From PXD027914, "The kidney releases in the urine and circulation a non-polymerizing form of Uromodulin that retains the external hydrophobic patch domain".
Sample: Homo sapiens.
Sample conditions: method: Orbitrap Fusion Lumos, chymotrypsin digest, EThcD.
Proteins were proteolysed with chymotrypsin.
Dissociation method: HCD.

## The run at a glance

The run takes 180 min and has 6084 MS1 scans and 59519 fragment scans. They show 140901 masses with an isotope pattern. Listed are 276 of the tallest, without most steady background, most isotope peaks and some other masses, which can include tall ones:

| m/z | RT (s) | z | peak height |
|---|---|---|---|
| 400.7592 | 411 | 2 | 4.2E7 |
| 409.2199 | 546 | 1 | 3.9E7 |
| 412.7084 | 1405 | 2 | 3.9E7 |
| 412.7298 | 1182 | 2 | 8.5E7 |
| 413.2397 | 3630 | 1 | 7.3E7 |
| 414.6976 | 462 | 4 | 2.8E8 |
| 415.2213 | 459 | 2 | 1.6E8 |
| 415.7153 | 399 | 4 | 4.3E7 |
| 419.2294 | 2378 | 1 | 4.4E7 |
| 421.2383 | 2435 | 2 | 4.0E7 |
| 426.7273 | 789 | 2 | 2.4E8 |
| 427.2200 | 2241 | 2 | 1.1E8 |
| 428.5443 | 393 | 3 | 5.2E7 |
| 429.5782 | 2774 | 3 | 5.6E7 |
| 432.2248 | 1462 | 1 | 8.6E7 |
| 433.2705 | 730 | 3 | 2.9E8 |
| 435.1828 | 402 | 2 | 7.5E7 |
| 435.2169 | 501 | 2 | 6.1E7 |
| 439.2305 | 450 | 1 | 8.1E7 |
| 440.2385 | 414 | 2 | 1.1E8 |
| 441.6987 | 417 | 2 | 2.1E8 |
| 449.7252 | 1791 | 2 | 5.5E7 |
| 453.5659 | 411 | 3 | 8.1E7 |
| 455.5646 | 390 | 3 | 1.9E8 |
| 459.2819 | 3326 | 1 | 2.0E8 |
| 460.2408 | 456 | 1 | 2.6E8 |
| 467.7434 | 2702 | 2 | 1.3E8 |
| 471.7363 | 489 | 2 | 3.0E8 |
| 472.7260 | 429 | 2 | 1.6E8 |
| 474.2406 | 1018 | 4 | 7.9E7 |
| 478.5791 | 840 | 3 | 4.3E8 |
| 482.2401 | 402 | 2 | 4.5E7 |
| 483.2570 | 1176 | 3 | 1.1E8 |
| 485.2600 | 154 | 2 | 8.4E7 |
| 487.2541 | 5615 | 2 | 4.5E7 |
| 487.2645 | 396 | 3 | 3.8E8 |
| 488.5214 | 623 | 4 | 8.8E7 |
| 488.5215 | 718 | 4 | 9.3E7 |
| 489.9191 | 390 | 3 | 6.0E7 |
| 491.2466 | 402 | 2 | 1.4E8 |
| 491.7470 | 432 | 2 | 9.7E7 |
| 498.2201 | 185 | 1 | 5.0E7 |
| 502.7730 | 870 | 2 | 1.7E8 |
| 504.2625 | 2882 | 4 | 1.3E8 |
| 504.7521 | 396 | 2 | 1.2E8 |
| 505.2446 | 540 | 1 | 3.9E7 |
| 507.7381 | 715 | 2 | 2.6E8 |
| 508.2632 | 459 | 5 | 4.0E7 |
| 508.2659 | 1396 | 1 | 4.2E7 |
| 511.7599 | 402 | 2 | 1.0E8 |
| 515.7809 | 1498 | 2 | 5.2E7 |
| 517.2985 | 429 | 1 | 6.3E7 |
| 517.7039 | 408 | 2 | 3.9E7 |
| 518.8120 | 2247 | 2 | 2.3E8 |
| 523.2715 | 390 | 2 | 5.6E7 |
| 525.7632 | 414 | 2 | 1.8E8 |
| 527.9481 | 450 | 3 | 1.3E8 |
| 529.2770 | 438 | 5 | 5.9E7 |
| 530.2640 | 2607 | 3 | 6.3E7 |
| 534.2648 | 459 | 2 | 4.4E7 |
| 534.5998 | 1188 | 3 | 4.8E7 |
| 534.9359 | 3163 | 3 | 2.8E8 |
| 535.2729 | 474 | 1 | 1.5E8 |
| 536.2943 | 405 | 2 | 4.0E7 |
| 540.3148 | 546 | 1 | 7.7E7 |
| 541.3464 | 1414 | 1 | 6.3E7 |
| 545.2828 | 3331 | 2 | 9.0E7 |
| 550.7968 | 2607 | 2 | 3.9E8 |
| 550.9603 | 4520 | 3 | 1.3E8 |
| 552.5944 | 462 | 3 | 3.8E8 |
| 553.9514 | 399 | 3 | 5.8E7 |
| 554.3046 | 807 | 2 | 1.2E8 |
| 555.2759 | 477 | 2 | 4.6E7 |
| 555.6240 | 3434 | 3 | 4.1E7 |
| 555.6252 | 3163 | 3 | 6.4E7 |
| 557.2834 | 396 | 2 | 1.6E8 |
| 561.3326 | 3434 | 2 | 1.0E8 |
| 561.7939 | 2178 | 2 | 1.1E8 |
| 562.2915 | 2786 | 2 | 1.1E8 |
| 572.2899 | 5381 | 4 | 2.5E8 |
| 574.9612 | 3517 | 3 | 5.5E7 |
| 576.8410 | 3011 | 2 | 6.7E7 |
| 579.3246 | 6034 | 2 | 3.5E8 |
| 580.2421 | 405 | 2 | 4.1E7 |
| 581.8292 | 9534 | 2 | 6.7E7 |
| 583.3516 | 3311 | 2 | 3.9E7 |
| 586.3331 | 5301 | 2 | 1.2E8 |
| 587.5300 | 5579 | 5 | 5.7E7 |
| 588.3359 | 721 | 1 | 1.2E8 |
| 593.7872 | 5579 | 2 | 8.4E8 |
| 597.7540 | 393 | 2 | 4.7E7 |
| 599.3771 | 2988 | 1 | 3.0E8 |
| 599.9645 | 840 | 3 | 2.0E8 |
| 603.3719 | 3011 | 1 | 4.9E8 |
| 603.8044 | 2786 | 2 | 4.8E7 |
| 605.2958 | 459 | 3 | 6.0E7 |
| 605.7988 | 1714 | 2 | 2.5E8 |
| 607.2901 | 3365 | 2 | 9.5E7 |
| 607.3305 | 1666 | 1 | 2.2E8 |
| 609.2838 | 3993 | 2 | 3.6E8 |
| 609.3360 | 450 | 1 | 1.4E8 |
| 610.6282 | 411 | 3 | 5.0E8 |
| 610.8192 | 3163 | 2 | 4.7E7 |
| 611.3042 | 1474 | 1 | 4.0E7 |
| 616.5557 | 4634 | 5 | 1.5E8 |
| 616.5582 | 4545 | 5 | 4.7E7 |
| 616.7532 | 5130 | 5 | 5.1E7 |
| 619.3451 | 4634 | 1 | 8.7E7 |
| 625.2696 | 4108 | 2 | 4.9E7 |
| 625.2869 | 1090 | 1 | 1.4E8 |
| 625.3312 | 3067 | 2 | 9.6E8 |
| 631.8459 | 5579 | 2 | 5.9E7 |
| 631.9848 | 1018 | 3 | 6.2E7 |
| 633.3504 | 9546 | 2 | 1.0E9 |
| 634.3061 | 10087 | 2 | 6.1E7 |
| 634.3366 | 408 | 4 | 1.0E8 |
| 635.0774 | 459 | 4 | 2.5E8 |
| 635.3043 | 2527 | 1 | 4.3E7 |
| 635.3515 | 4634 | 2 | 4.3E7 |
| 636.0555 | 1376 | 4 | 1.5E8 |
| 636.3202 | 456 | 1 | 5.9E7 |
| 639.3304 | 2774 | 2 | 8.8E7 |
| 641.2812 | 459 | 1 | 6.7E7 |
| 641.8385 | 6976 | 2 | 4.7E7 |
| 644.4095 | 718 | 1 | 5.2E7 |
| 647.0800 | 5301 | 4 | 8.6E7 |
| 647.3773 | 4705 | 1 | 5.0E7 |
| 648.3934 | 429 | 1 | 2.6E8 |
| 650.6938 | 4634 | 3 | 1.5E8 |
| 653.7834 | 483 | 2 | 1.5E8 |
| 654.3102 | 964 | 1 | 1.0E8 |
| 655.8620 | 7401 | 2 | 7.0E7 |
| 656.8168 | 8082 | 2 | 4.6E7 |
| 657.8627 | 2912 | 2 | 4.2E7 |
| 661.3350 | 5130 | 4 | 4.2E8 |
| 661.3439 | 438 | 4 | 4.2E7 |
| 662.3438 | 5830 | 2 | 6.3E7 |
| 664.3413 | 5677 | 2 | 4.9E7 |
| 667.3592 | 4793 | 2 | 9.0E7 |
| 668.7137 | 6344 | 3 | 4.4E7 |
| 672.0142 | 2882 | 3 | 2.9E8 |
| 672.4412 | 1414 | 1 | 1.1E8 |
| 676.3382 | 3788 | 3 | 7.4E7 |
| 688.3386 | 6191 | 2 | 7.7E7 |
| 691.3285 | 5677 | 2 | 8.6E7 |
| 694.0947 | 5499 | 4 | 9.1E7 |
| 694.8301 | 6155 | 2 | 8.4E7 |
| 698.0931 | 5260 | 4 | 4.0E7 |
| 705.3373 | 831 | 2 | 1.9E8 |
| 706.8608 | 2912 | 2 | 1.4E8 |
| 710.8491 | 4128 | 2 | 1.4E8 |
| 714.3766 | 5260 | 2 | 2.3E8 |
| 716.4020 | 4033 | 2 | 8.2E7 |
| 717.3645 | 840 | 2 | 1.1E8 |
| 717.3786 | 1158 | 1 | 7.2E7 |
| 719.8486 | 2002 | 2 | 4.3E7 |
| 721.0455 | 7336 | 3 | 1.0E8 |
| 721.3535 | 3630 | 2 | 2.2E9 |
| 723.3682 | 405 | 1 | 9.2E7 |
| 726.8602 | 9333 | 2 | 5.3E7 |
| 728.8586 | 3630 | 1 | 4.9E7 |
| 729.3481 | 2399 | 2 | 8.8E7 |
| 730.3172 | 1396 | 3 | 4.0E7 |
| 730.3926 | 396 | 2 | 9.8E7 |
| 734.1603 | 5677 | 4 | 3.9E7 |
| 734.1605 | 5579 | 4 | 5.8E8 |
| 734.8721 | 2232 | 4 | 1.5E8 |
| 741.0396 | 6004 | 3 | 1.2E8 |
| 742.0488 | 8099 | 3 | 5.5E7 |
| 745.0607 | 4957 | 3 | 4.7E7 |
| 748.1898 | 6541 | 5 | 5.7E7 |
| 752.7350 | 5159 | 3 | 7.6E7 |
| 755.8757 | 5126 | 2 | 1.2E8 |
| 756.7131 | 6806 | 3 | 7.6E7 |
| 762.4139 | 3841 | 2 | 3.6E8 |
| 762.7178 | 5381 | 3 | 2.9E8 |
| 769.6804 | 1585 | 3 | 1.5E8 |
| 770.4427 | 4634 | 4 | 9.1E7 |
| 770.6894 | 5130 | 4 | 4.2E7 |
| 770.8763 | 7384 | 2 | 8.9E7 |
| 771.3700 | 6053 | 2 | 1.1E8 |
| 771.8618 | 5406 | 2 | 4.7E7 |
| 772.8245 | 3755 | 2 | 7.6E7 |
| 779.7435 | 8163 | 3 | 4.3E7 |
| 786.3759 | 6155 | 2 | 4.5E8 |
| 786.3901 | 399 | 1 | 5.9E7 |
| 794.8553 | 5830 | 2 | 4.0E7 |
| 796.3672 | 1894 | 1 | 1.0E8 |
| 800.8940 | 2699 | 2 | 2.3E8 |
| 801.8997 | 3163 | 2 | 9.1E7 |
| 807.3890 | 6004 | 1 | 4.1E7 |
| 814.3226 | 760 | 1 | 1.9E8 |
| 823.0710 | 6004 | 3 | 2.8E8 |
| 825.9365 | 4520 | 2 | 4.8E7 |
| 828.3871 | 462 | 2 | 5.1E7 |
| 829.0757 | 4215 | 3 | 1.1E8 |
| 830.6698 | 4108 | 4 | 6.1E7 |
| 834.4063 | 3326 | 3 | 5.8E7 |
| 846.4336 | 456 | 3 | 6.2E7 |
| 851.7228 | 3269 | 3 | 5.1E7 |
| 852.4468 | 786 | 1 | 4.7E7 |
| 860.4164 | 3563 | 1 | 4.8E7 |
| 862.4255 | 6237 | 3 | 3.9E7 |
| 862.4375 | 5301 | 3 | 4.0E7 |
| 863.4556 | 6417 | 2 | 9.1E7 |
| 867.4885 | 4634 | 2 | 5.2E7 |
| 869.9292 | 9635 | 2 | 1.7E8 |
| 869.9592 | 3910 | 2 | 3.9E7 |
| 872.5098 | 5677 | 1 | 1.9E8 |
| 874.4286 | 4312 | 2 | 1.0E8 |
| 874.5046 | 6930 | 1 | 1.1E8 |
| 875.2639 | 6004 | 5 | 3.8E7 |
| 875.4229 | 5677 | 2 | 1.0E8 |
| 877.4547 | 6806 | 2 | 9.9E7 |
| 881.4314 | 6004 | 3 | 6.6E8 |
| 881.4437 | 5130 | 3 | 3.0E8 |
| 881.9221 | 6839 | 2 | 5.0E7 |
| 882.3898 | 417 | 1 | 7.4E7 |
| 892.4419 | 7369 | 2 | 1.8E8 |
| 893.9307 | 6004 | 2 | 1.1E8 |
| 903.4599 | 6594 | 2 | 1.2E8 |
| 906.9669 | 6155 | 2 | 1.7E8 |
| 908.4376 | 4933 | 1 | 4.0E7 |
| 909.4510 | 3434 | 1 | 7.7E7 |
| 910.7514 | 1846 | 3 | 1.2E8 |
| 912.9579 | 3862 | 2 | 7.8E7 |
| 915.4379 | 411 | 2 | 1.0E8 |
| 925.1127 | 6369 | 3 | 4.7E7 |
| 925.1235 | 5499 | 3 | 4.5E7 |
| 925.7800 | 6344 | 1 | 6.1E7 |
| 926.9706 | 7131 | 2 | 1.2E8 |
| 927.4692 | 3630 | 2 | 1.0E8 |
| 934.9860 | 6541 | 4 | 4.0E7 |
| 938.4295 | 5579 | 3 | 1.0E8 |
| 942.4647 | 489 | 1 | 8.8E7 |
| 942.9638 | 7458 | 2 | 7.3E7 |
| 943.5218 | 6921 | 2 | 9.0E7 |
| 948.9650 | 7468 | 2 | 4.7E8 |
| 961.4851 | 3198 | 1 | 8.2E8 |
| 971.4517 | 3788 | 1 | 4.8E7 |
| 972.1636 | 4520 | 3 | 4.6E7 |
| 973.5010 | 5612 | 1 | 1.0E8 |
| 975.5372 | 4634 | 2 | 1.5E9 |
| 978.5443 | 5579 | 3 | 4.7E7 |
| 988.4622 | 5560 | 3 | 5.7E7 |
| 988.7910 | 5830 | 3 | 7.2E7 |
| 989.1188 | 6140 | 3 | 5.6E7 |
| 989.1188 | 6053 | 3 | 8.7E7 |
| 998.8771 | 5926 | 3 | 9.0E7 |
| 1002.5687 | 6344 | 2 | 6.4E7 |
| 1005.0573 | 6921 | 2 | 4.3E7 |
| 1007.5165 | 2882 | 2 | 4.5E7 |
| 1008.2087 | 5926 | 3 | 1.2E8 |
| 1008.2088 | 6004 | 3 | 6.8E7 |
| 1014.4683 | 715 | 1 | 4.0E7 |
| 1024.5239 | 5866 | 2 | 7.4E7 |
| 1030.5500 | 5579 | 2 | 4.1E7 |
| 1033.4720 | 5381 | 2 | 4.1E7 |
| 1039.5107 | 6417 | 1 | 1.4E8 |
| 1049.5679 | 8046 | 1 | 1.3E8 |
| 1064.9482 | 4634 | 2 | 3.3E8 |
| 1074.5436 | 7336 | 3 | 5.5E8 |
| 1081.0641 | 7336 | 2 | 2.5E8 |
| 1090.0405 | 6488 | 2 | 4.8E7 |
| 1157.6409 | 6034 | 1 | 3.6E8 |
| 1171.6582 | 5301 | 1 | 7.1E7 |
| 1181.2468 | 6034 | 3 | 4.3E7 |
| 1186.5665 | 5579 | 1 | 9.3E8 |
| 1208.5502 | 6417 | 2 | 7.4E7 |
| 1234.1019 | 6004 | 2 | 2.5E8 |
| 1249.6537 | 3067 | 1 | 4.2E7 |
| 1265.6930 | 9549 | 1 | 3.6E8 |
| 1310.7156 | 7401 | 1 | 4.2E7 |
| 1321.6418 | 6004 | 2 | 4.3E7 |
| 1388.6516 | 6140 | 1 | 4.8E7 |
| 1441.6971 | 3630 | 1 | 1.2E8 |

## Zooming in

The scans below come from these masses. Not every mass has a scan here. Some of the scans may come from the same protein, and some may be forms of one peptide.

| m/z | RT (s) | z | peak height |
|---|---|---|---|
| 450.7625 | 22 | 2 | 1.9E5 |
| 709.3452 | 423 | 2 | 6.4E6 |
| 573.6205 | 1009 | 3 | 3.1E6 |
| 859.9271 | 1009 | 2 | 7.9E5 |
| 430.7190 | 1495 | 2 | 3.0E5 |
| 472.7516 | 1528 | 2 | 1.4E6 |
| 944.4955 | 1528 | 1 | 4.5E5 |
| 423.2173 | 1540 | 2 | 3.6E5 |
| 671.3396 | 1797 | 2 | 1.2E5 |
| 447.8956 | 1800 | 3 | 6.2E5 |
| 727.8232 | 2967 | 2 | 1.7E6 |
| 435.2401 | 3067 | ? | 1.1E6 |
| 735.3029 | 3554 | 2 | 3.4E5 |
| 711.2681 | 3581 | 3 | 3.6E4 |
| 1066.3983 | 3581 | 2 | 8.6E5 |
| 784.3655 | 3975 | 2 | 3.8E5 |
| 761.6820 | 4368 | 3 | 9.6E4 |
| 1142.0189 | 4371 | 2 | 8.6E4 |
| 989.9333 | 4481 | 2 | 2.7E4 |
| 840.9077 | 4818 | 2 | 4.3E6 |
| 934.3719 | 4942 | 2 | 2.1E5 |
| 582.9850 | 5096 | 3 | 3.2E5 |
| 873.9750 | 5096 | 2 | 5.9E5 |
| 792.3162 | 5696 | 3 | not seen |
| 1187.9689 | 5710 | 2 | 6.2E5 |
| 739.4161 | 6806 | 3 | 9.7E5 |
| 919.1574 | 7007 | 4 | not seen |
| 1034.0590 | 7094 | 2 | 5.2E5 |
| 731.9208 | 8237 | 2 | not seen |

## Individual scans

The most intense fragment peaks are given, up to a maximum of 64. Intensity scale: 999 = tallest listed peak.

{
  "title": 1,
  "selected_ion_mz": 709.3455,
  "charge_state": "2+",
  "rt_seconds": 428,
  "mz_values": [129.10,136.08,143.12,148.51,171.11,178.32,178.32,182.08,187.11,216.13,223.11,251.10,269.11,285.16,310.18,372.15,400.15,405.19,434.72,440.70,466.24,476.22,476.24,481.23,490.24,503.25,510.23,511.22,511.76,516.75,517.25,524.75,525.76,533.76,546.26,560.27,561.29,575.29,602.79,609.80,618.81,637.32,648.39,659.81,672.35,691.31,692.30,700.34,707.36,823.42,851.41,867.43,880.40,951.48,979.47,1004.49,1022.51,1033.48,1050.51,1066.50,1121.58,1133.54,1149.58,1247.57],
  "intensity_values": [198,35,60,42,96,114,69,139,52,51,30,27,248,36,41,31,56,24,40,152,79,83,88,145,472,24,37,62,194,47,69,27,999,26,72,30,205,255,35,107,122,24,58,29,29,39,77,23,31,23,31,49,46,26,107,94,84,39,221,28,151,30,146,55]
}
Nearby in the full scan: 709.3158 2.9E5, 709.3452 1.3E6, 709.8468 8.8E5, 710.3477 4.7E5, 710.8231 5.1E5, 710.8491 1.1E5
Interpreted peaks: 525.76 b10^2; 490.24 b9^2; 575.29 b11^2; 269.11 y2; 1050.51 b10; 1121.58 a11; 1149.58 b11; 481.23 b9-H2O^2; 182.08 y1; 618.81 b12^2; 609.80 b12-H2O^2; 979.47 b9; 171.11 b2; 1004.49 y9; 1022.51 a10; 517.25 b10-NH3^2; 143.12 a2; 1247.57 y11; 187.11 internal VS; 867.43 y8; 516.75 b10-H2O^2; 1033.48 b10-NH3; 285.16 b3; 136.08 imm Y; 851.41 b8; 707.36 b6; 1133.54 y10; 659.81 y12^2; 251.10 y2-H2O; 951.48 a9; 700.34 precursor-H2O^2; 823.42 a8
Top candidate: VANEHRGSQAVSY
Assignment confidence: 99%
Source protein: IgGFc-binding protein (FCGBP, Q9Y6R7)

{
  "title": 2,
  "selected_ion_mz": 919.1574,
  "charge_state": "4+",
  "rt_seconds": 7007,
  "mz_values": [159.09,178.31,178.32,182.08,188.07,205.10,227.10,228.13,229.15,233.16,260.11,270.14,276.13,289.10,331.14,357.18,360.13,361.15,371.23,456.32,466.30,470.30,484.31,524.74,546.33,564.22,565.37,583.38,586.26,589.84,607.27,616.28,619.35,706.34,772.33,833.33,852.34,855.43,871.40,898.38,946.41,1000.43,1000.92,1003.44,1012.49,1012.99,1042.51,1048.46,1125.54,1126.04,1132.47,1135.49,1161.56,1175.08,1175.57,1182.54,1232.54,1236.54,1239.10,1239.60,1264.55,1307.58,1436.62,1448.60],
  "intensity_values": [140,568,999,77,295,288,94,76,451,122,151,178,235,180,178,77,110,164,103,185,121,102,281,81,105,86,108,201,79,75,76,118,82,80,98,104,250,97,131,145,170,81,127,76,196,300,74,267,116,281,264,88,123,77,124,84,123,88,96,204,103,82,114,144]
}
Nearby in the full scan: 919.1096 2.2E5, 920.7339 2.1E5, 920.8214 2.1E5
Interpreted peaks: 205.10 y1; 1132.47 b11; 276.13 y2; 270.14 internal TPA; 331.14 internal C(cam)GL; 946.41 b9; 361.15 b3; 260.11 b2; 1448.60 b14; 159.09 imm W; 1000.92 y18^2 isotope; 616.28 b6; 360.13 internal C(cam)QA; 833.33 b8; 564.22 y4; 1000.43 y18^2; 586.26 internal PASC(cam)GL; 357.18 internal TPAS; 1003.44 b10; 228.13 internal GLG
Top candidate: VC(cam)TPASC(cam)GLGEVC(cam)GLLPSGQHGC(cam)QPVSTAEC(cam)QAW
Assignment confidence: 90%
Source protein: IgGFc-binding protein (FCGBP, Q9Y6R7)

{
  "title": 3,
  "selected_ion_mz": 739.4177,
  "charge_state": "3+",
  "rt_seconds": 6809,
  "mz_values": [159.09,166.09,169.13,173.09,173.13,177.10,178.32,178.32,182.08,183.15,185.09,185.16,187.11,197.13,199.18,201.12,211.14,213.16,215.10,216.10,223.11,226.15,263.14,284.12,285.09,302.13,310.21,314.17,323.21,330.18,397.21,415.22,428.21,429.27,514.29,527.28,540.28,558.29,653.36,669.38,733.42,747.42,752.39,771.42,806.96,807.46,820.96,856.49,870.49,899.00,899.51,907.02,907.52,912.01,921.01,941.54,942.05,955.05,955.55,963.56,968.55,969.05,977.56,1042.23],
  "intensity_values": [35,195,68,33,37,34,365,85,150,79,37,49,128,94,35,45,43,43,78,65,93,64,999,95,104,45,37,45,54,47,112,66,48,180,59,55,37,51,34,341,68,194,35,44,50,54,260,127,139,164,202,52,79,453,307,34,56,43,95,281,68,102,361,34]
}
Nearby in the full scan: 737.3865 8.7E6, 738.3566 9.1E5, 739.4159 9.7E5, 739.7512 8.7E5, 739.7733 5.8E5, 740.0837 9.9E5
Interpreted peaks: 263.14 y2; 912.01 b16-H2O^2; 977.56 b17^2; 669.38 b11^2; 921.01 b16^2; 820.96 b14^2; 166.09 y1; 747.42 b13^2; 870.49 b15^2; 187.11 internal VD-CO; 969.05 b17-NH3^2; 183.15 internal LP-CO; 215.10 internal VD; 968.55 b17-H2O^2; 201.12 internal VT; 211.14 internal LP; 173.13 internal VT-CO; 159.09 imm W
Top candidate: SARWPRKLQVDGVFVTLPF
Assignment confidence: 90%
Source protein: IgGFc-binding protein (FCGBP, Q9Y6R7)

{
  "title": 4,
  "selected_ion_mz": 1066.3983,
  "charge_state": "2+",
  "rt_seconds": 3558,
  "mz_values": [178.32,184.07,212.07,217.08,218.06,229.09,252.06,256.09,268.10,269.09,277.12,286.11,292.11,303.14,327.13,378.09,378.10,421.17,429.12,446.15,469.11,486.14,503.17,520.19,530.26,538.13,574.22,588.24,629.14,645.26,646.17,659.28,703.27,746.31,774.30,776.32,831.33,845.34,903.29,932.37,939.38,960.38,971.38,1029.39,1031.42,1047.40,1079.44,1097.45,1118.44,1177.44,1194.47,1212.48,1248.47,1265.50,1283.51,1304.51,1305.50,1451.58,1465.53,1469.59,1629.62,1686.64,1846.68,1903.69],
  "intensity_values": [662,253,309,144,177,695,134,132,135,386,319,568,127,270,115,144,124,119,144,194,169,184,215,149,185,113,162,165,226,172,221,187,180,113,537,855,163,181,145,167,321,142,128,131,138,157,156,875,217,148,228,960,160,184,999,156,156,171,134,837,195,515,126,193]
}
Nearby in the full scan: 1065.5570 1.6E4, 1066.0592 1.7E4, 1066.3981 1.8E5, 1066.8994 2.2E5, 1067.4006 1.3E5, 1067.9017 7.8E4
Interpreted peaks: 1283.51 y12; 1212.48 y11; 1097.45 y10; 776.32 y7; 1469.59 y13; 229.09 b2; 286.11 b3; 1686.64 y15; 269.09 b3-NH3; 939.38 y8; 277.12 y2-H2O; 212.07 b2-NH3; 1194.47 y11-H2O; 646.17 b6-NH3; 503.17 b5; 1629.62 y14; 446.15 b4; 1903.69 y17; 486.14 b5-NH3; 1265.50 y12-H2O; 218.06 internal GC(cam); 1451.58 y13-H2O; 1079.44 y10-H2O; 903.29 b8-NH3; 217.08 internal SE; 378.09 internal C(cam)GC(cam); 429.12 b4-NH3; 268.10 b3-H2O; 1846.68 y16; 421.17 y4-H2O
Top candidate: NNGC(cam)GC(cam)WAN(deam)GTYHEAGSEF
Assignment confidence: 99%
Source protein: IgGFc-binding protein (FCGBP, Q9Y6R7)

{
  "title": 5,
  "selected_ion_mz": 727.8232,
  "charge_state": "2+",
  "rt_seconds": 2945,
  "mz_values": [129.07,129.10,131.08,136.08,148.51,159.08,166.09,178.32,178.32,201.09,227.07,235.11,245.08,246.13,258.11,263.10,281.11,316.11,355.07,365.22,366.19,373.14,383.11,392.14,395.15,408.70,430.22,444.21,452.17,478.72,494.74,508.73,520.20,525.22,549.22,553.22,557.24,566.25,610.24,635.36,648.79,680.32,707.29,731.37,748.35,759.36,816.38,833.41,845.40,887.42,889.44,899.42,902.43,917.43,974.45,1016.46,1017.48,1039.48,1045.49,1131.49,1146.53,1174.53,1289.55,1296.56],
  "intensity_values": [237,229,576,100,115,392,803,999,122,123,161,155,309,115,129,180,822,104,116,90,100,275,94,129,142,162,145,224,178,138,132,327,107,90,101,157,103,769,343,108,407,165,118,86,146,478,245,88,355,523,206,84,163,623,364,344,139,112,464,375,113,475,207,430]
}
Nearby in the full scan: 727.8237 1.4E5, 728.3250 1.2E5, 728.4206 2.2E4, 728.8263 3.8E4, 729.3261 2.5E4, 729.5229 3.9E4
Interpreted peaks: 281.11 y2; 166.09 y1; 917.43 b9; 131.08 a2; 1174.53 b12; 1045.49 b11; 1296.56 y12; 648.79 y12^2; 159.08 b2; 974.45 b10; 845.40 y8; 610.24 b6; 245.08 internal EN(deam); 373.14 internal GAEN(deam); 129.07 internal GA; 1289.55 b13; 889.44 a9; 263.10 y2-H2O; 452.17 internal PC(cam)HG; 902.43 y9; 227.07 internal EN(deam)-H2O; 553.22 b5; 748.35 y7; 395.15 internal PC(cam)H; 478.72 b10-H2O^2; 258.11 internal GAE; 392.14 y3-H2O; 201.09 internal AE; 707.29 b7; 1146.53 a12; 1039.48 y10; 520.20 y5-H2O; 316.11 internal AEN(deam); 549.22 internal PC(cam)HGP; 525.22 a5; 365.22 internal GPPL; 899.42 b9-H2O
Top candidate: SAPC(cam)HGPPLGAEN(deam)F
Assignment confidence: 99%
Source protein: IgGFc-binding protein (FCGBP, Q9Y6R7)

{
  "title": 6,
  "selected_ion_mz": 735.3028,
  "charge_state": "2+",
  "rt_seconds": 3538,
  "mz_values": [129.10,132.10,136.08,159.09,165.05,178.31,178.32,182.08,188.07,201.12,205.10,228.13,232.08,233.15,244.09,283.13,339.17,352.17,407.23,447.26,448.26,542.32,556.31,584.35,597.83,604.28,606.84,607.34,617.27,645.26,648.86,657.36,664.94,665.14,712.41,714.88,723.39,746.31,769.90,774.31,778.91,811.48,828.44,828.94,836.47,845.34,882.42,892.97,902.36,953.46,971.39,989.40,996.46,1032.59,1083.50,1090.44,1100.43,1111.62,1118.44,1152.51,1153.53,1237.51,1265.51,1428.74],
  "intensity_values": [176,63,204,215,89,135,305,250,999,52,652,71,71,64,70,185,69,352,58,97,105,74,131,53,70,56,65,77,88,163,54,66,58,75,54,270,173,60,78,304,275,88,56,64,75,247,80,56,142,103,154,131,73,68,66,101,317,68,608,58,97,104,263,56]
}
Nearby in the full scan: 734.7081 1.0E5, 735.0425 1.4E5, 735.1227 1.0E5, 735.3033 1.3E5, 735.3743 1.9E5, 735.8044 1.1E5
Interpreted peaks: 205.10 y1; 1118.44 b11; 352.17 y2; 1100.43 b11-H2O; 774.31 b7; 1265.51 b12; 845.34 b8; 159.09 imm W; 136.08 imm Y; 645.26 b6; 971.39 b10-H2O; 902.36 b9; 989.40 b10; 1237.51 a12; 1090.44 a11; 617.27 a6; 244.09 b3; 746.31 a7
Top candidate: AN(deam)GTYHEAGSEFW
Assignment confidence: 98%
Source protein: IgGFc-binding protein (FCGBP, Q9Y6R7)

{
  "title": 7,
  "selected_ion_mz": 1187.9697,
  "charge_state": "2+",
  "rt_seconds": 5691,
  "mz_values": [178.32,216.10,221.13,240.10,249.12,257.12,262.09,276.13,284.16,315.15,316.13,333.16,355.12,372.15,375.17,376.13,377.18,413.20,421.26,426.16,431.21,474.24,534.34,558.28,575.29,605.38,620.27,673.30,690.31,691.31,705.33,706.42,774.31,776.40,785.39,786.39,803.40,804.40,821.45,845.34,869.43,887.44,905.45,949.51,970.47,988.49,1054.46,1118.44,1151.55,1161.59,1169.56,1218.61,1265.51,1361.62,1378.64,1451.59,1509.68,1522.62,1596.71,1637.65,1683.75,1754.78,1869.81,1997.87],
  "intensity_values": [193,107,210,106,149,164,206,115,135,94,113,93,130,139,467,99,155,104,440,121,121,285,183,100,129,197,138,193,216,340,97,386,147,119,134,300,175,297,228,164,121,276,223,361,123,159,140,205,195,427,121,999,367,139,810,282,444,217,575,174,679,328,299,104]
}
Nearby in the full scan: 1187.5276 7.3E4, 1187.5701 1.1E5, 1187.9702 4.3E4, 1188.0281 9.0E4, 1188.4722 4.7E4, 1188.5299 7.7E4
Against scan 6, this peptide measures about 905.33 Da heavier. Shared peaks include scan 6's b7, b8, b11 and b12.
Interpreted peaks: 1265.51 b12; 1451.59 b13; 1522.62 b14; 1118.44 b11; 1637.65 b15; 845.34 b8; 774.31 b7; 316.13 y2-NH3; 216.10 a3; 315.15 y2-H2O; 333.16 y2
Top candidate: AN(deam)GTYHEAGSEFWADGTC(cam)SQW
Assignment confidence: 80%
Source protein: IgGFc-binding protein (FCGBP, Q9Y6R7), if the peptide is right

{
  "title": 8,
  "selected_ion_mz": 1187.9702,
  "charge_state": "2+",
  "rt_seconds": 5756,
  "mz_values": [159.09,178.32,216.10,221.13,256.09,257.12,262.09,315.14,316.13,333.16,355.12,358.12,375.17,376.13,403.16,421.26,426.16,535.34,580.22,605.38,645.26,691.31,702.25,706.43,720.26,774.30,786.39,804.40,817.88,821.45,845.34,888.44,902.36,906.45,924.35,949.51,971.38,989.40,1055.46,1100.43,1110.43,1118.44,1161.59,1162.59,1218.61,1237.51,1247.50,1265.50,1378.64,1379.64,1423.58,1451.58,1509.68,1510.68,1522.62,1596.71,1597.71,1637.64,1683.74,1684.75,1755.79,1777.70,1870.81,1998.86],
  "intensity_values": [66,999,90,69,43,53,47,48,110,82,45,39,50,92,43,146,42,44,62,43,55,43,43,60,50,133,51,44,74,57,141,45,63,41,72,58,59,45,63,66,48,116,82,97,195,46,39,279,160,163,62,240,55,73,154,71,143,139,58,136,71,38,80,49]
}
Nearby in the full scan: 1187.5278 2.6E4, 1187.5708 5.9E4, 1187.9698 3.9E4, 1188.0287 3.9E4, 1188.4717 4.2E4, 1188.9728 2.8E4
Against scan 6, this peptide measures about 905.33 Da heavier. The peaks in common include that scan's b6, b7, b8, b9, b10, b11 and b12. Moved by the same mass: scan 6's y1 to 1110.43 (y9 here).
Interpreted peaks: 1265.50 b12; 1451.58 b13; 1522.62 b14; 845.34 b8; 1637.64 b15; 774.30 b7; 1118.44 b11; 316.13 y2-NH3; 376.13 internal C(cam)SQ; 216.10 a3; 333.16 y2; 924.35 y8; 159.09 imm W; 1100.43 b11-H2O; 902.36 b9; 580.22 y4; 1423.58 a13; 971.38 b10-H2O; 645.26 b6; 1110.43 y9; 315.14 y2-H2O; 1237.51 a12; 989.40 b10; 403.16 y3-NH3; 1247.50 b12-H2O; 358.12 internal C(cam)SQ-H2O; 1777.70 b17-H2O
Top candidate: AN(deam)GTYHEAGSEFWADGTC(cam)SQW
Assignment confidence: 90%
Source protein: IgGFc-binding protein (FCGBP, Q9Y6R7)

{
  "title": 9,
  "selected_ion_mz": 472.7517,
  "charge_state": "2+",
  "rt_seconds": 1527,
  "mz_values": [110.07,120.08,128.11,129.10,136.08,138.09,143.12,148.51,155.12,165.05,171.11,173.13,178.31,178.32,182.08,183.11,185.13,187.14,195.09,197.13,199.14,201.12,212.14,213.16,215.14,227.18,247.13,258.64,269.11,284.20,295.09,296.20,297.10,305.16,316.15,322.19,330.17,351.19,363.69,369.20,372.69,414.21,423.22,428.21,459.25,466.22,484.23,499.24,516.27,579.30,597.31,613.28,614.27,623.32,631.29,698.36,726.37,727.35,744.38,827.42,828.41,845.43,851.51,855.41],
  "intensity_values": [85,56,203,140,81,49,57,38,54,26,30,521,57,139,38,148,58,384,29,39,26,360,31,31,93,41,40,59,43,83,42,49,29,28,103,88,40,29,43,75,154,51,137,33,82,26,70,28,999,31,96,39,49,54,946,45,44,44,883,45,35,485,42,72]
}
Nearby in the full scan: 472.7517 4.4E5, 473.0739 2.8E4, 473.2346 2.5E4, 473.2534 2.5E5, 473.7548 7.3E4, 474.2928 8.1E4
Interpreted peaks: 516.27 y4; 631.29 y5; 744.38 y6; 173.13 a2; 845.43 y7; 187.14 internal TL-CO; 201.12 b2; 372.69 y6^2; 183.11 b2-H2O; 423.22 y7^2; 316.15 y5^2; 215.14 internal TL; 322.19 y2; 110.07 imm H; 459.25 y3; 258.64 y4^2; 120.08 imm F; 623.32 b6; 414.21 y7-H2O^2; 614.27 y5-NH3; 296.20 b3-H2O; 827.42 y7-H2O; 727.35 y6-NH3; 726.37 y6-H2O; 363.69 y6-H2O^2; 330.17 internal TLD; 197.13 internal TL-H2O; 613.28 y5-H2O; 828.41 y7-NH3; 351.19 internal GHR; 195.09 internal GH; 499.24 y4-NH3; 305.16 y2-NH3; 466.22 internal DGHR
Top candidate: VTLDGHRF
Assignment confidence: 95%
Source protein: IgGFc-binding protein (FCGBP, Q9Y6R7)

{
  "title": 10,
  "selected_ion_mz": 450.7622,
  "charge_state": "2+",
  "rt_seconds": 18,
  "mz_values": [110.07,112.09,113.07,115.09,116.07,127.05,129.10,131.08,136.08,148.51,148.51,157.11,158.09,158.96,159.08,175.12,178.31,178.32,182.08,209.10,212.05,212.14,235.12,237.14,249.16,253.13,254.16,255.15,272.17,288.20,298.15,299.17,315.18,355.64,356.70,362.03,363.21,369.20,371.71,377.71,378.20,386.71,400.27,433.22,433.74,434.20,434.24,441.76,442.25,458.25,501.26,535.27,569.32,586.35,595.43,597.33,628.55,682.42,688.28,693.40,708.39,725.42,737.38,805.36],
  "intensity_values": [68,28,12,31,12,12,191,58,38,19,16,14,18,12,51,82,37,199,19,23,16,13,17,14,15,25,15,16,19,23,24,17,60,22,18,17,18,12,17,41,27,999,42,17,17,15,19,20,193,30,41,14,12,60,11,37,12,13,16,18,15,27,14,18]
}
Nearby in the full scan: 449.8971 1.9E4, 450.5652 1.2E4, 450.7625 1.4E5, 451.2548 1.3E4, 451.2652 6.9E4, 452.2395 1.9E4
Interpreted peaks: 442.25 precursor-NH3^2; 129.10 y1-H2O; 315.18 b3; 586.35 y4; 131.08 a2; 159.08 b2; 400.27 y3; 501.26 b4; 377.71 b6^2; 112.09 imm R-NH3; 725.42 y5-NH3; 298.15 b3-NH3; 441.76 precursor-H2O^2; 363.21 y5-NH3^2; 737.38 b6-NH3; 369.20 b6-NH3^2; 569.32 y4-NH3
Top candidate: SARWPRK
Assignment confidence: 98%
Source protein: IgGFc-binding protein (FCGBP, Q9Y6R7)

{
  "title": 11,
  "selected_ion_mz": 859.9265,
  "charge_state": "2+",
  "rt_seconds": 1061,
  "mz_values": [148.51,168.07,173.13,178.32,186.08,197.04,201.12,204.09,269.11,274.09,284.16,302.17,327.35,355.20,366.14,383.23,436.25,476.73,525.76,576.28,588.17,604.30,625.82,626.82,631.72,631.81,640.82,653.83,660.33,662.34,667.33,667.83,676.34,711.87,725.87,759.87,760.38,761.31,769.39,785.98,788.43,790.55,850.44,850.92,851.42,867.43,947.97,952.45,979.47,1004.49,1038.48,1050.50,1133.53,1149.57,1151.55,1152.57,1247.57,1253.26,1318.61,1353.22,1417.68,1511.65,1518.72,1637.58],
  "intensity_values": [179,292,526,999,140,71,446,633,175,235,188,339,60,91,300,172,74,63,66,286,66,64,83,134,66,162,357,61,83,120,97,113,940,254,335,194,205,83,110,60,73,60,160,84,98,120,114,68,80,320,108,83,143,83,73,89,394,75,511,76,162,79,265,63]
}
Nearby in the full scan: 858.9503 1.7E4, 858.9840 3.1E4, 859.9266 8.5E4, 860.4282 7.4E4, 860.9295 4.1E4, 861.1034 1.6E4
Compared with scan 1, this peptide measures about 301.16 Da heavier. Shared peaks include scan 1's y2, y8, y9, y10 and y11. Moved by the same mass, divided by the ion's charge: scan 1's b8 to 1152.57 (b11 here), b9^2 to 640.82 (b12^2 here), b10^2 to 676.34 (b13^2 here), b11^2 to 725.87 (b14^2 here), b12^2 to 769.39 (b15^2 here).
Interpreted peaks: 676.34 b13^2; 173.13 a2; 1318.61 y12; 201.12 b2; 1247.57 y11; 640.82 b12^2; 302.17 b3; 725.87 b14^2; 1004.49 y9; 1518.72 y14; 760.38 b15-H2O^2; 759.87 y14^2; 284.16 b3-H2O; 269.11 y2; 383.23 b4-H2O; 1417.68 y13; 631.81 b12-H2O^2; 1133.53 y10; 867.43 y8; 667.83 b13-H2O^2 isotope; 769.39 b15^2; 851.42 precursor-NH3^2; 667.33 b13-H2O^2; 1152.57 b11; 850.92 precursor-H2O^2
Top candidate: TVTVANEHRGSQAVSY
Assignment confidence: 99%
Source protein: IgGFc-binding protein (FCGBP, Q9Y6R7)

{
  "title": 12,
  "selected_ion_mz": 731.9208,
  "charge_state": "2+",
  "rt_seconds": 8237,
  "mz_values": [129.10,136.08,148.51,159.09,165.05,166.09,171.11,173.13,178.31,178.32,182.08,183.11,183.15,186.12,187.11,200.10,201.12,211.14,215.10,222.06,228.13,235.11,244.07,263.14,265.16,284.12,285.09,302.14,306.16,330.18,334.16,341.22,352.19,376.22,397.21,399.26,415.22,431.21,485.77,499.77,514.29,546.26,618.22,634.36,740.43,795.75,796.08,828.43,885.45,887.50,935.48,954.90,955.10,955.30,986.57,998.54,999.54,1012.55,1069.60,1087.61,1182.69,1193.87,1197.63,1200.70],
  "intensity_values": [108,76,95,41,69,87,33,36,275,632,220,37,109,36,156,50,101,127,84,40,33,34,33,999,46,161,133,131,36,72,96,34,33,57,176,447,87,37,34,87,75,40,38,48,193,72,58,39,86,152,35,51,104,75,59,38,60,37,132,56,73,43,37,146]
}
Interpreted peaks: 263.14 y2; 740.43 b7; 887.50 b8; 1200.70 b11; 1069.60 b10-H2O; 166.09 y1; 1182.69 b11-H2O; 986.57 b9; 376.22 y3; 1087.61 b10; 341.22 internal LQV
Top candidate: KLQVDGVFVTLPF
Assignment confidence: 99%
Source protein: IgGFc-binding protein (FCGBP, Q9Y6R7)

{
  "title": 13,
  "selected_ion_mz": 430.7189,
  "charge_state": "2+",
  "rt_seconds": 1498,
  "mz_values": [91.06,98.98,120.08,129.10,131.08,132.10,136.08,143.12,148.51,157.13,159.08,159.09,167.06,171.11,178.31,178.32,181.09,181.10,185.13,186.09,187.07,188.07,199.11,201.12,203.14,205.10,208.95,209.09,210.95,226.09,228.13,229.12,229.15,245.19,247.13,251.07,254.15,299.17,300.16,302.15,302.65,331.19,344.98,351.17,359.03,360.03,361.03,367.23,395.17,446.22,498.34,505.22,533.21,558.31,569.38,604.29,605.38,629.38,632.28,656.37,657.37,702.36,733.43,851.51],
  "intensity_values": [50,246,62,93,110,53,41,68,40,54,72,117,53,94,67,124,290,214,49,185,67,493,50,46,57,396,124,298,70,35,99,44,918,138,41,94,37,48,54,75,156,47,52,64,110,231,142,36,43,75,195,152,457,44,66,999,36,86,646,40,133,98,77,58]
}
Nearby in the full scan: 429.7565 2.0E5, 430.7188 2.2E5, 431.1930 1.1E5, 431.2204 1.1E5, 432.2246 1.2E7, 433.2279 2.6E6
Interpreted peaks: 604.29 a6; 229.15 y2; 632.28 b6; 533.21 b5; 505.22 a5; 131.08 a2; 702.36 y6; 159.08 b2; 132.10 y1
Top candidate: SADRCVPL
Assignment confidence: 95%
Source protein: IgGFc-binding protein (FCGBP, Q9Y6R7)

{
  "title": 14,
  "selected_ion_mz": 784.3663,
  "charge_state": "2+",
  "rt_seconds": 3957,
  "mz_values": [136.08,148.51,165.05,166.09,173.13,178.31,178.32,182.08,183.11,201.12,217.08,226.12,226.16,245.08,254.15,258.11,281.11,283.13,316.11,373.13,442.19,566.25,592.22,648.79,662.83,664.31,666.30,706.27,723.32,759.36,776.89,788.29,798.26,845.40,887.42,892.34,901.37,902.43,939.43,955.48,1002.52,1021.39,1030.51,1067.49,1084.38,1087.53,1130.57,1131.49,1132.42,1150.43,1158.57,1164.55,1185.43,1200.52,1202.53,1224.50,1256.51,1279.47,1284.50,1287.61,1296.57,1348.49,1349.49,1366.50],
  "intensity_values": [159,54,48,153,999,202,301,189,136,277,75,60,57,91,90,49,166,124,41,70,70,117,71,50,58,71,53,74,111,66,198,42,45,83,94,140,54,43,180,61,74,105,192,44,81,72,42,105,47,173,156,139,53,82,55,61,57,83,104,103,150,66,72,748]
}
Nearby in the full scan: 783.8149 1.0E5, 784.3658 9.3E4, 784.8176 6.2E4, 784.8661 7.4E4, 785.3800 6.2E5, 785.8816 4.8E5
Relative to scan 5, this peptide measures about 113.09 Da heavier. Recurring here: that scan's y1, y2, y8, y9, y12 and y12^2. Moved by the same mass: scan 5's b5 to 666.30 (b6 here), b6 to 723.32 (b7 here), b9 to 1030.51 (b10 here), b10 to 1087.53 (b11 here), b11 to 1158.57 (b12 here).
Interpreted peaks: 173.13 a2; 201.12 b2; 1030.51 b10; 281.11 y2; 1158.57 b12; 166.09 y1; 1296.57 y12; 183.11 b2-H2O; 723.32 b7; 1287.61 b13; 254.15 b3-H2O; 845.40 y8; 1002.52 a10; 1087.53 b11; 373.13 internal GAEN(deam); 666.30 b6; 648.79 y12^2; 258.11 internal GAE; 902.43 y9; 1130.57 a12; 316.11 internal AEN(deam)
Top candidate: LSAPC(cam)HGPPLGAEN(deam)F
Assignment confidence: 99%
Source protein: IgGFc-binding protein (FCGBP, Q9Y6R7)

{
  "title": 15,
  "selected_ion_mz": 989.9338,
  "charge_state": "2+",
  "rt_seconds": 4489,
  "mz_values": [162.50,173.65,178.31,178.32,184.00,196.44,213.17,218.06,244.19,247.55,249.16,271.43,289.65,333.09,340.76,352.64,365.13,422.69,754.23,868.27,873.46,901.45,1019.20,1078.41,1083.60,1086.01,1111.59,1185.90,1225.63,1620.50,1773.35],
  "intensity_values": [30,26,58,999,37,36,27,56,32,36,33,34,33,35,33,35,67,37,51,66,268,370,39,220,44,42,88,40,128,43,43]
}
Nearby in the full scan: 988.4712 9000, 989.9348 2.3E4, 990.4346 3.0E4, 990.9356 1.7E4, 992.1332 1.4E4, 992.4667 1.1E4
Interpreted peaks: 901.45 b8; 873.46 a8; 1078.41 y9; 1225.63 b11; 1111.59 b10; 365.13 y2; 868.27 y7; 754.23 y6; 1083.60 a10; 333.09 internal N(deam)GC(cam)
Top candidate: VLSADRC(cam)VPLNN(deam)GC(cam)GC(cam)W
Assignment confidence: 85%
Source protein: IgGFc-binding protein (FCGBP, Q9Y6R7)

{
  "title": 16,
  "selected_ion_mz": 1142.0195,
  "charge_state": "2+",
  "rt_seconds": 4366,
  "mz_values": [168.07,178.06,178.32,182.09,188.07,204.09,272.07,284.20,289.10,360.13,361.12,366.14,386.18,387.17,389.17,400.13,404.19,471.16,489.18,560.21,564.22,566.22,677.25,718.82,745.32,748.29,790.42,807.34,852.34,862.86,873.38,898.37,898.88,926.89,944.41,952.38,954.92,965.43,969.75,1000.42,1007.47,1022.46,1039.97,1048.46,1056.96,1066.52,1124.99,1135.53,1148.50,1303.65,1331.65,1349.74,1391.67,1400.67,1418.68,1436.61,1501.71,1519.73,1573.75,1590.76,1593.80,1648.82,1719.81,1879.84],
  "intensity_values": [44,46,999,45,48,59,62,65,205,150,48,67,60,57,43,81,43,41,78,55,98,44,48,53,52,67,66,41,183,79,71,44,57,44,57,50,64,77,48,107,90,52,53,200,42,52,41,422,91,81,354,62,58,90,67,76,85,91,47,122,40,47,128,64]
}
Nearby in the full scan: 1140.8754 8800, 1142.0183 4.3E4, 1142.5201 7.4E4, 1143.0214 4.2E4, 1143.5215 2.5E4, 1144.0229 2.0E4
Interpreted peaks: 1135.53 b11; 1331.65 b13; 289.10 internal C(cam)Q; 360.13 internal C(cam)QA; 1719.81 b17; 1590.76 b16; 1000.42 y18^2; 564.22 y4; 1148.50 y10; 1519.73 b15; 1400.67 b14-H2O; 1007.47 b10; 1501.71 b15-H2O; 1303.65 a13; 489.18 internal AEC(cam)Q; 1418.68 b14; 790.42 b8; 284.20 b3; 1879.84 b18; 386.18 y3-H2O; 387.17 y3-NH3; 1039.97 b20^2; 952.38 y8; 361.12 internal AEC(cam); 1573.75 b16-NH3; 389.17 internal STAE; 404.19 y3; 1056.96 y19^2
Top candidate: GLLPSGQHGC(cam)QPVSTAEC(cam)QAW
Assignment confidence: 99%
Source protein: IgGFc-binding protein (FCGBP, Q9Y6R7)

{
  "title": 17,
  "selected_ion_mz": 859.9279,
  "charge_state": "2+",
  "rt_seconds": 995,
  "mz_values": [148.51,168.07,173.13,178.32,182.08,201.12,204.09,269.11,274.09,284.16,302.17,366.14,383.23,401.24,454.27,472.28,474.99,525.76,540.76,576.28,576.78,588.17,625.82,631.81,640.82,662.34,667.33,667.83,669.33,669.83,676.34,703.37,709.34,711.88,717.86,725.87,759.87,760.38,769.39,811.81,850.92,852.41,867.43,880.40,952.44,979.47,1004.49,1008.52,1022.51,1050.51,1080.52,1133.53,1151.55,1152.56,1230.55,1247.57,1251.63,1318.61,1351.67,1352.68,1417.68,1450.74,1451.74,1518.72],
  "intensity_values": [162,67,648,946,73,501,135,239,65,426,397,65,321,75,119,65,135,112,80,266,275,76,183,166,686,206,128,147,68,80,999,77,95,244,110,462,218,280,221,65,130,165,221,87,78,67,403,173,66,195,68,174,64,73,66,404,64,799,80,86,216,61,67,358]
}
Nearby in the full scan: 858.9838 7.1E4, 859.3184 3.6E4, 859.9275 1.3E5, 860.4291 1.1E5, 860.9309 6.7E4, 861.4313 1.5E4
The same precursor as scan 11. The peaks in common include scan 11's y8, y9, y10, y11, y12, y13, y14 and y14^2.
Interpreted peaks: 676.34 b13^2; 1318.61 y12; 640.82 b12^2; 173.13 a2; 201.12 b2; 725.87 b14^2; 284.16 b3-H2O; 1247.57 y11; 1004.49 y9; 302.17 b3; 1518.72 y14; 383.23 b4-H2O; 760.38 y14^2 isotope; 269.11 y2; 769.39 b15^2; 867.43 y8; 759.87 y14^2; 1417.68 y13; 1133.53 y10; 1008.52 b9; 631.81 b12-H2O^2; 852.41 b8; 667.83 b13-NH3^2; 850.92 precursor-H2O^2; 667.33 b13-H2O^2; 454.27 b5-H2O; 709.34 y13^2; 1352.68 b13 isotope; 1351.67 b13; 401.24 b4; 182.08 y1; 1152.56 b11; 1451.74 b14 isotope; 1230.55 y11-NH3; 472.28 b5; 1450.74 b14
Top candidate: TVTVANEHRGSQAVSY
Assignment confidence: 99%
Source protein: IgGFc-binding protein (FCGBP, Q9Y6R7)

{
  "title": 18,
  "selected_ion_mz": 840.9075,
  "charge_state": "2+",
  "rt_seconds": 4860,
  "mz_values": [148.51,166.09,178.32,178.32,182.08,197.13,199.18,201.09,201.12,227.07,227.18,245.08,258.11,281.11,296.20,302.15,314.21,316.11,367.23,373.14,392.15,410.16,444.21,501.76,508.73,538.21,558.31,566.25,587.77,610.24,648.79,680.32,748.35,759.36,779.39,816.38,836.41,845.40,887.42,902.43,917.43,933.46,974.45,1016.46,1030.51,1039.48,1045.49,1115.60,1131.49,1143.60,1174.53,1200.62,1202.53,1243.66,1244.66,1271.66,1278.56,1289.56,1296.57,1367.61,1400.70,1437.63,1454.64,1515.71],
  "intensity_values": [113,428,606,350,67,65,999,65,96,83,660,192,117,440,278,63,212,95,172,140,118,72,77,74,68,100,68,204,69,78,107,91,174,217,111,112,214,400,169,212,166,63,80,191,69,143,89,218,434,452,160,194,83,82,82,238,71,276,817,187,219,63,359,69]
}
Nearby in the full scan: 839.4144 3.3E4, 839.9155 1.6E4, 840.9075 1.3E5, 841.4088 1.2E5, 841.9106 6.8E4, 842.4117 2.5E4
Compared with scan 14, this peptide measures about 113.08 Da heavier. Shared peaks include that scan's y1, y2, y8, y9, y12 and y12^2. Shifted by that mass: scan 14's b2 to 314.21 (b3 here), b6 to 779.39 (b7 here), b7 to 836.41 (b8 here), b10 to 1143.60 (b11 here), b11 to 1200.62 (b12 here).
Interpreted peaks: 199.18 a2; 1296.57 y12; 227.18 b2; 1143.60 b11; 281.11 y2; 166.09 y1; 845.40 y8; 1454.64 y14; 296.20 b3-H2O; 1271.66 b13; 1400.70 b14; 1115.60 a11; 836.41 b8; 902.43 y9; 314.21 b3; 1200.62 b12; 245.08 internal EN(deam); 1367.61 y13; 748.35 y7; 367.23 b4-H2O; 1039.48 y10; 373.14 internal GAEN(deam); 392.15 y3-H2O; 258.11 internal GAE; 779.39 b7; 648.79 y12^2; 538.21 y5; 201.12 internal LS; 316.11 internal AEN(deam); 227.07 internal EN(deam)-H2O; 1244.66 a13 isotope; 1243.66 a13; 410.16 y3; 1278.56 y12-H2O; 1515.71 b15; 1030.51 b10; 201.09 internal AE; 933.46 b9
Top candidate: LLSAPC(cam)HGPPLGAEN(deam)F
Assignment confidence: 99%
Source protein: IgGFc-binding protein (FCGBP, Q9Y6R7)

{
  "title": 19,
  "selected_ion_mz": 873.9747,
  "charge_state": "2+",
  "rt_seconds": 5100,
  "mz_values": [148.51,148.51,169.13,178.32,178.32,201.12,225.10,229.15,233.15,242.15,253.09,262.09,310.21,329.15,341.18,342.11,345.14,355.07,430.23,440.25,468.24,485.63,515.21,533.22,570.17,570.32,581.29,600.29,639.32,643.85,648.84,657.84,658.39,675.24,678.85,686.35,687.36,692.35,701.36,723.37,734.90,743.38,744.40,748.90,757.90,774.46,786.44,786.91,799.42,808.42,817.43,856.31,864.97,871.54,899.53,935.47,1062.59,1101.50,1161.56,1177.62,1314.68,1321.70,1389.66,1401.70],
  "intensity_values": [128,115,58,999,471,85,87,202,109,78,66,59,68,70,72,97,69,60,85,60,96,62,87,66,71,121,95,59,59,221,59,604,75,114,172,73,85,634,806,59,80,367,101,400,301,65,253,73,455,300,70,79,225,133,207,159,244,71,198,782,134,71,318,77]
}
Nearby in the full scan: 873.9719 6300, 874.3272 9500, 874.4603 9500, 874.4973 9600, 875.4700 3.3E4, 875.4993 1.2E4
Interpreted peaks: 701.36 b12^2; 1177.62 b10; 692.35 b12-H2O^2; 657.84 b11^2; 799.42 b14-H2O^2; 748.90 b13-H2O^2; 757.90 b13^2; 808.42 b14^2; 786.44 b7; 1062.59 b9; 864.97 precursor-H2O^2; 899.53 b8; 1314.68 b11; 871.54 a8; 570.32 y5; 233.15 y2; 225.10 internal HS; 201.12 internal VT; 242.15 internal LQ; 1401.70 b12; 658.39 b6; 253.09 internal N(deam)H; 648.84 b11-H2O^2
Top candidate: TRSVTLQIYN(deam)HSLTL
Assignment confidence: 99%
Source protein: IgGFc-binding protein (FCGBP, Q9Y6R7)

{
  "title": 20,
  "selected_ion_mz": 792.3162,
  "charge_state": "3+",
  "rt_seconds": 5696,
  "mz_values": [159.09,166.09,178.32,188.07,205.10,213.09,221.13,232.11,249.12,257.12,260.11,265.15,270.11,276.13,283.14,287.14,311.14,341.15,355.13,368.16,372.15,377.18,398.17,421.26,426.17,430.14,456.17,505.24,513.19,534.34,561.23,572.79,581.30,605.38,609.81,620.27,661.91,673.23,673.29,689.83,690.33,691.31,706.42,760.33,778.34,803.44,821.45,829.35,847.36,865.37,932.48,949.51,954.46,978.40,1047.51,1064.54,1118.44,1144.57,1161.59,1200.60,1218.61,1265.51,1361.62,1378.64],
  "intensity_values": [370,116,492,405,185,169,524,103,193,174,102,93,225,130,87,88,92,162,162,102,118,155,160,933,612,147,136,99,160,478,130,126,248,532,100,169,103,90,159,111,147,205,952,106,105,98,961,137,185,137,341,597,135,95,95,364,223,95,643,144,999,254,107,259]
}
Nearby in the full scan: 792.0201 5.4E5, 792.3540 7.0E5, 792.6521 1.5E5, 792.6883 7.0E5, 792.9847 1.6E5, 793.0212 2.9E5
Relative to scan 6, the neutral mass is about 905.34 Da heavier. Shared peaks include that scan's b11, b12 and y1.
Interpreted peaks: 159.09 imm W; 1265.51 b12; 1118.44 b11; 205.10 y1; 978.40 b18^2
Top candidate: AN(deam)GTYHEAGSEFWADGTC(cam)SQW
Assignment confidence: 55%
Source protein: IgGFc-binding protein (FCGBP, Q9Y6R7), if the peptide is right

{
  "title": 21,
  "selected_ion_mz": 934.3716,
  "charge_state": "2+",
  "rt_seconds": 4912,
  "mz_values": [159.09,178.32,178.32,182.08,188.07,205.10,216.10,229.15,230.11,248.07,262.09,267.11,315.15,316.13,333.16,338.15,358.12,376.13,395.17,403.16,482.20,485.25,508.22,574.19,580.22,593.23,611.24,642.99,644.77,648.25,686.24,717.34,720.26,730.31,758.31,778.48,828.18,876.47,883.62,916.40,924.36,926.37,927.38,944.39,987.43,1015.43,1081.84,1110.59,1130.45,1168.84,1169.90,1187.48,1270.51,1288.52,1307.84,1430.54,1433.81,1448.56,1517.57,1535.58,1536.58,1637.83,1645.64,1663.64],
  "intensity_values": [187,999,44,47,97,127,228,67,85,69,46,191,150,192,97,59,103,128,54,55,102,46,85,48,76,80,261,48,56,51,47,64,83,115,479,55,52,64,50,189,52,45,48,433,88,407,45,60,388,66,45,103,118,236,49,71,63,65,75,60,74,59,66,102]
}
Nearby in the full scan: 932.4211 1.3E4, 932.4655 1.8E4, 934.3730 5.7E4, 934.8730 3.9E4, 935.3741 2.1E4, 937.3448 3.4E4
Relative to scan 8, this peptide measures about 507.20 Da lighter. Recurring here: that scan's y2, y4 and y8. Shifted by that mass: that scan's b7 to 267.11 (b2 here), b8 to 338.15 (b3 here), b9 to 395.17 (b4 here), b10 to 482.20 (b5 here), b11 to 611.24 (b6 here).
Interpreted peaks: 758.31 b7; 944.39 b8; 1015.43 b9; 1130.45 b10; 611.24 b6; 1288.52 b12; 216.10 internal SQ; 316.13 y2-NH3; 267.11 b2; 916.40 a8; 159.09 imm W; 315.15 y2-H2O; 376.13 internal C(cam)SQ; 205.10 y1; 1270.51 b12-H2O; 730.31 a7; 358.12 internal C(cam)SQ-H2O; 1187.48 b11; 482.20 b5; 1663.64 b15; 333.16 y2; 987.43 a9; 508.22 b9^2; 593.23 b6-H2O; 580.22 y4; 1517.57 b14-H2O; 1536.58 b14 isotope; 1430.54 b13-H2O; 248.07 internal C(cam)S; 1645.64 b15-H2O; 1448.56 b13; 1535.58 b14; 338.15 b3; 644.77 b12^2; 403.16 y3-NH3; 395.17 b4; 924.36 y8; 927.38 b8-H2O isotope; 262.09 internal TC(cam); 926.37 b8-H2O
Top candidate: HEAGSEFWADGTC(cam)SQW
Assignment confidence: 99%
Source protein: IgGFc-binding protein (FCGBP, Q9Y6R7)

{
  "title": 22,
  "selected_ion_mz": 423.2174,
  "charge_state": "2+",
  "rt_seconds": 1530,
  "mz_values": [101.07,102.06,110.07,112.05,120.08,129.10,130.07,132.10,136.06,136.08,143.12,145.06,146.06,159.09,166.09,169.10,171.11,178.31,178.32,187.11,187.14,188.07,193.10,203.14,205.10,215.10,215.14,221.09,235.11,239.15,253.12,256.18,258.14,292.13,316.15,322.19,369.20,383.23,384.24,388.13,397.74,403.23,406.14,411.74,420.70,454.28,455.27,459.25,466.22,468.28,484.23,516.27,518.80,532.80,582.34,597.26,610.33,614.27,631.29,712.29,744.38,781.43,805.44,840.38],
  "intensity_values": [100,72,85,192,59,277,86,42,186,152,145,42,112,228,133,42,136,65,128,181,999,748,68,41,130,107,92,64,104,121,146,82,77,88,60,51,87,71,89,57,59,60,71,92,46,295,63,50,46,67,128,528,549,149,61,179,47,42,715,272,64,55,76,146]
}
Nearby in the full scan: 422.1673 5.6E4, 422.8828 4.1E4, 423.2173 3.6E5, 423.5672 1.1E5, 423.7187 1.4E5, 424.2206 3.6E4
Relative to scan 9, the neutral mass is about 99.07 Da lighter. Shared peaks include that scan's y2, y3, y4, y5, y5^2 and y6.
Interpreted peaks: 187.14 a2; 631.29 y5; 516.27 y4; 166.09 y1; 215.14 b2; 110.07 imm H; 744.38 y6; 316.15 y5^2; 120.08 imm F; 322.19 y2; 459.25 y3; 466.22 internal DGHR; 614.27 y5-NH3
Top candidate: TLDGHRF
Assignment confidence: 98%
Source protein: IgGFc-binding protein (FCGBP, Q9Y6R7)

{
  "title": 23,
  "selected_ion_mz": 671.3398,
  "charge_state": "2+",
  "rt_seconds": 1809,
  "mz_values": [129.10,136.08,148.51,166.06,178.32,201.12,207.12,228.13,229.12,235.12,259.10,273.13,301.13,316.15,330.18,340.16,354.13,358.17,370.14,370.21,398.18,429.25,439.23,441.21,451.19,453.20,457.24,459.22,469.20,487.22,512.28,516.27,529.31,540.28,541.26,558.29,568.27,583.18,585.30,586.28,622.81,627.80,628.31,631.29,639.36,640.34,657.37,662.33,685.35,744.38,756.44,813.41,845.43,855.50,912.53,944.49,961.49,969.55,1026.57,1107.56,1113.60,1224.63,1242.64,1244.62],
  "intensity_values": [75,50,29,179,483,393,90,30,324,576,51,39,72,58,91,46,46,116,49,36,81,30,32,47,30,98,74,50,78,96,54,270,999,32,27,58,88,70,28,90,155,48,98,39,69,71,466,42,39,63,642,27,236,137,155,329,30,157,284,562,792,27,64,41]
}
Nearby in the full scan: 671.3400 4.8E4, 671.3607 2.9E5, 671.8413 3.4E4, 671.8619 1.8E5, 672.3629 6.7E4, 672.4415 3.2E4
Compared with scan 9, the neutral mass is about 397.18 Da heavier. Recurring here: scan 9's y4, y5, y5^2, y6 and y7.
Interpreted peaks: 235.12 b2; 1107.56 y9; 944.49 y8; 516.27 y4; 845.43 y7; 622.81 y10^2; 207.12 a2; 398.18 b3; 744.38 y6; 316.15 y5^2; 136.08 imm Y; 662.33 precursor-H2O^2; 1244.62 y10; 631.29 y5
Top candidate: PHYVTLDGHRF
Assignment confidence: 99%
Source protein: IgGFc-binding protein (FCGBP, Q9Y6R7)

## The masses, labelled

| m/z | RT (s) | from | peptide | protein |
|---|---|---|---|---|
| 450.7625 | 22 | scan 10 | SARWPRK | FCGBP |
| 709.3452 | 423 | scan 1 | VANEHRGSQAVSY | FCGBP |
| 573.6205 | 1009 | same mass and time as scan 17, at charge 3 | TVTVANEHRGSQAVSY | FCGBP |
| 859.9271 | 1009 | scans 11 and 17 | TVTVANEHRGSQAVSY | FCGBP |
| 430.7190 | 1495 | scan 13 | SADRCVPL | FCGBP |
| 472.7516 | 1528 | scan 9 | VTLDGHRF | FCGBP |
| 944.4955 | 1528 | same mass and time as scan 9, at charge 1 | VTLDGHRF | FCGBP |
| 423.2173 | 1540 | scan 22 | TLDGHRF | FCGBP |
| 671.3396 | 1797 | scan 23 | PHYVTLDGHRF | FCGBP |
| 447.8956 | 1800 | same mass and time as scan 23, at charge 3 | PHYVTLDGHRF | FCGBP |
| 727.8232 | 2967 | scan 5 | SAPC(cam)HGPPLGAEN(deam)F | FCGBP |
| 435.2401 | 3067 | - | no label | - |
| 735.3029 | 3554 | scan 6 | AN(deam)GTYHEAGSEFW | FCGBP |
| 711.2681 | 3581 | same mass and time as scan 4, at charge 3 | NNGC(cam)GC(cam)WAN(deam)GTYHEAGSEF | FCGBP |
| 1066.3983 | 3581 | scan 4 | NNGC(cam)GC(cam)WAN(deam)GTYHEAGSEF | FCGBP |
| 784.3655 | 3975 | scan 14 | LSAPC(cam)HGPPLGAEN(deam)F | FCGBP |
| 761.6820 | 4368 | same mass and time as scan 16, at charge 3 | GLLPSGQHGC(cam)QPVSTAEC(cam)QAW | FCGBP |
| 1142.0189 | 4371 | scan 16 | GLLPSGQHGC(cam)QPVSTAEC(cam)QAW | FCGBP |
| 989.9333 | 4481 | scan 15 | VLSADRC(cam)VPLNN(deam)GC(cam)GC(cam)W | FCGBP |
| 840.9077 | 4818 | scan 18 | LLSAPC(cam)HGPPLGAEN(deam)F | FCGBP |
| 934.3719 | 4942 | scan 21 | HEAGSEFWADGTC(cam)SQW | FCGBP |
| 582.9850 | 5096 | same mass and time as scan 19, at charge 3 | TRSVTLQIYN(deam)HSLTL | FCGBP |
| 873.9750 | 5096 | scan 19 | TRSVTLQIYN(deam)HSLTL | FCGBP |
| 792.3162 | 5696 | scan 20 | AN(deam)GTYHEAGSEFWADGTC(cam)SQW (uncertain) | FCGBP, if the peptide is right |
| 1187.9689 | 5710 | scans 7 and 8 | AN(deam)GTYHEAGSEFWADGTC(cam)SQW | FCGBP |
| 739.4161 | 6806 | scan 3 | SARWPRKLQVDGVFVTLPF | FCGBP |
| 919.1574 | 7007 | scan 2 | VC(cam)TPASC(cam)GLGEVC(cam)GLLPSGQHGC(cam)QPVSTAEC(cam)QAW | FCGBP |
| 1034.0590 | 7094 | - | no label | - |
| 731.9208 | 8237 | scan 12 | KLQVDGVFVTLPF | FCGBP |

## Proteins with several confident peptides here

- Scans 1, 2, 3, 4, 5, 6, 8, 9, 10, 11, 12, 13, 14, 15, 16, 17, 18, 19, 21, 22 and 23: 20 peptides of IgGFc-binding protein (FCGBP, Q9Y6R7). These scans cover residues 1994-2031, 2042-2075, 2078-2088 and 2097-2162 of its 5405 residues. Scans 7 and 20 may belong here too.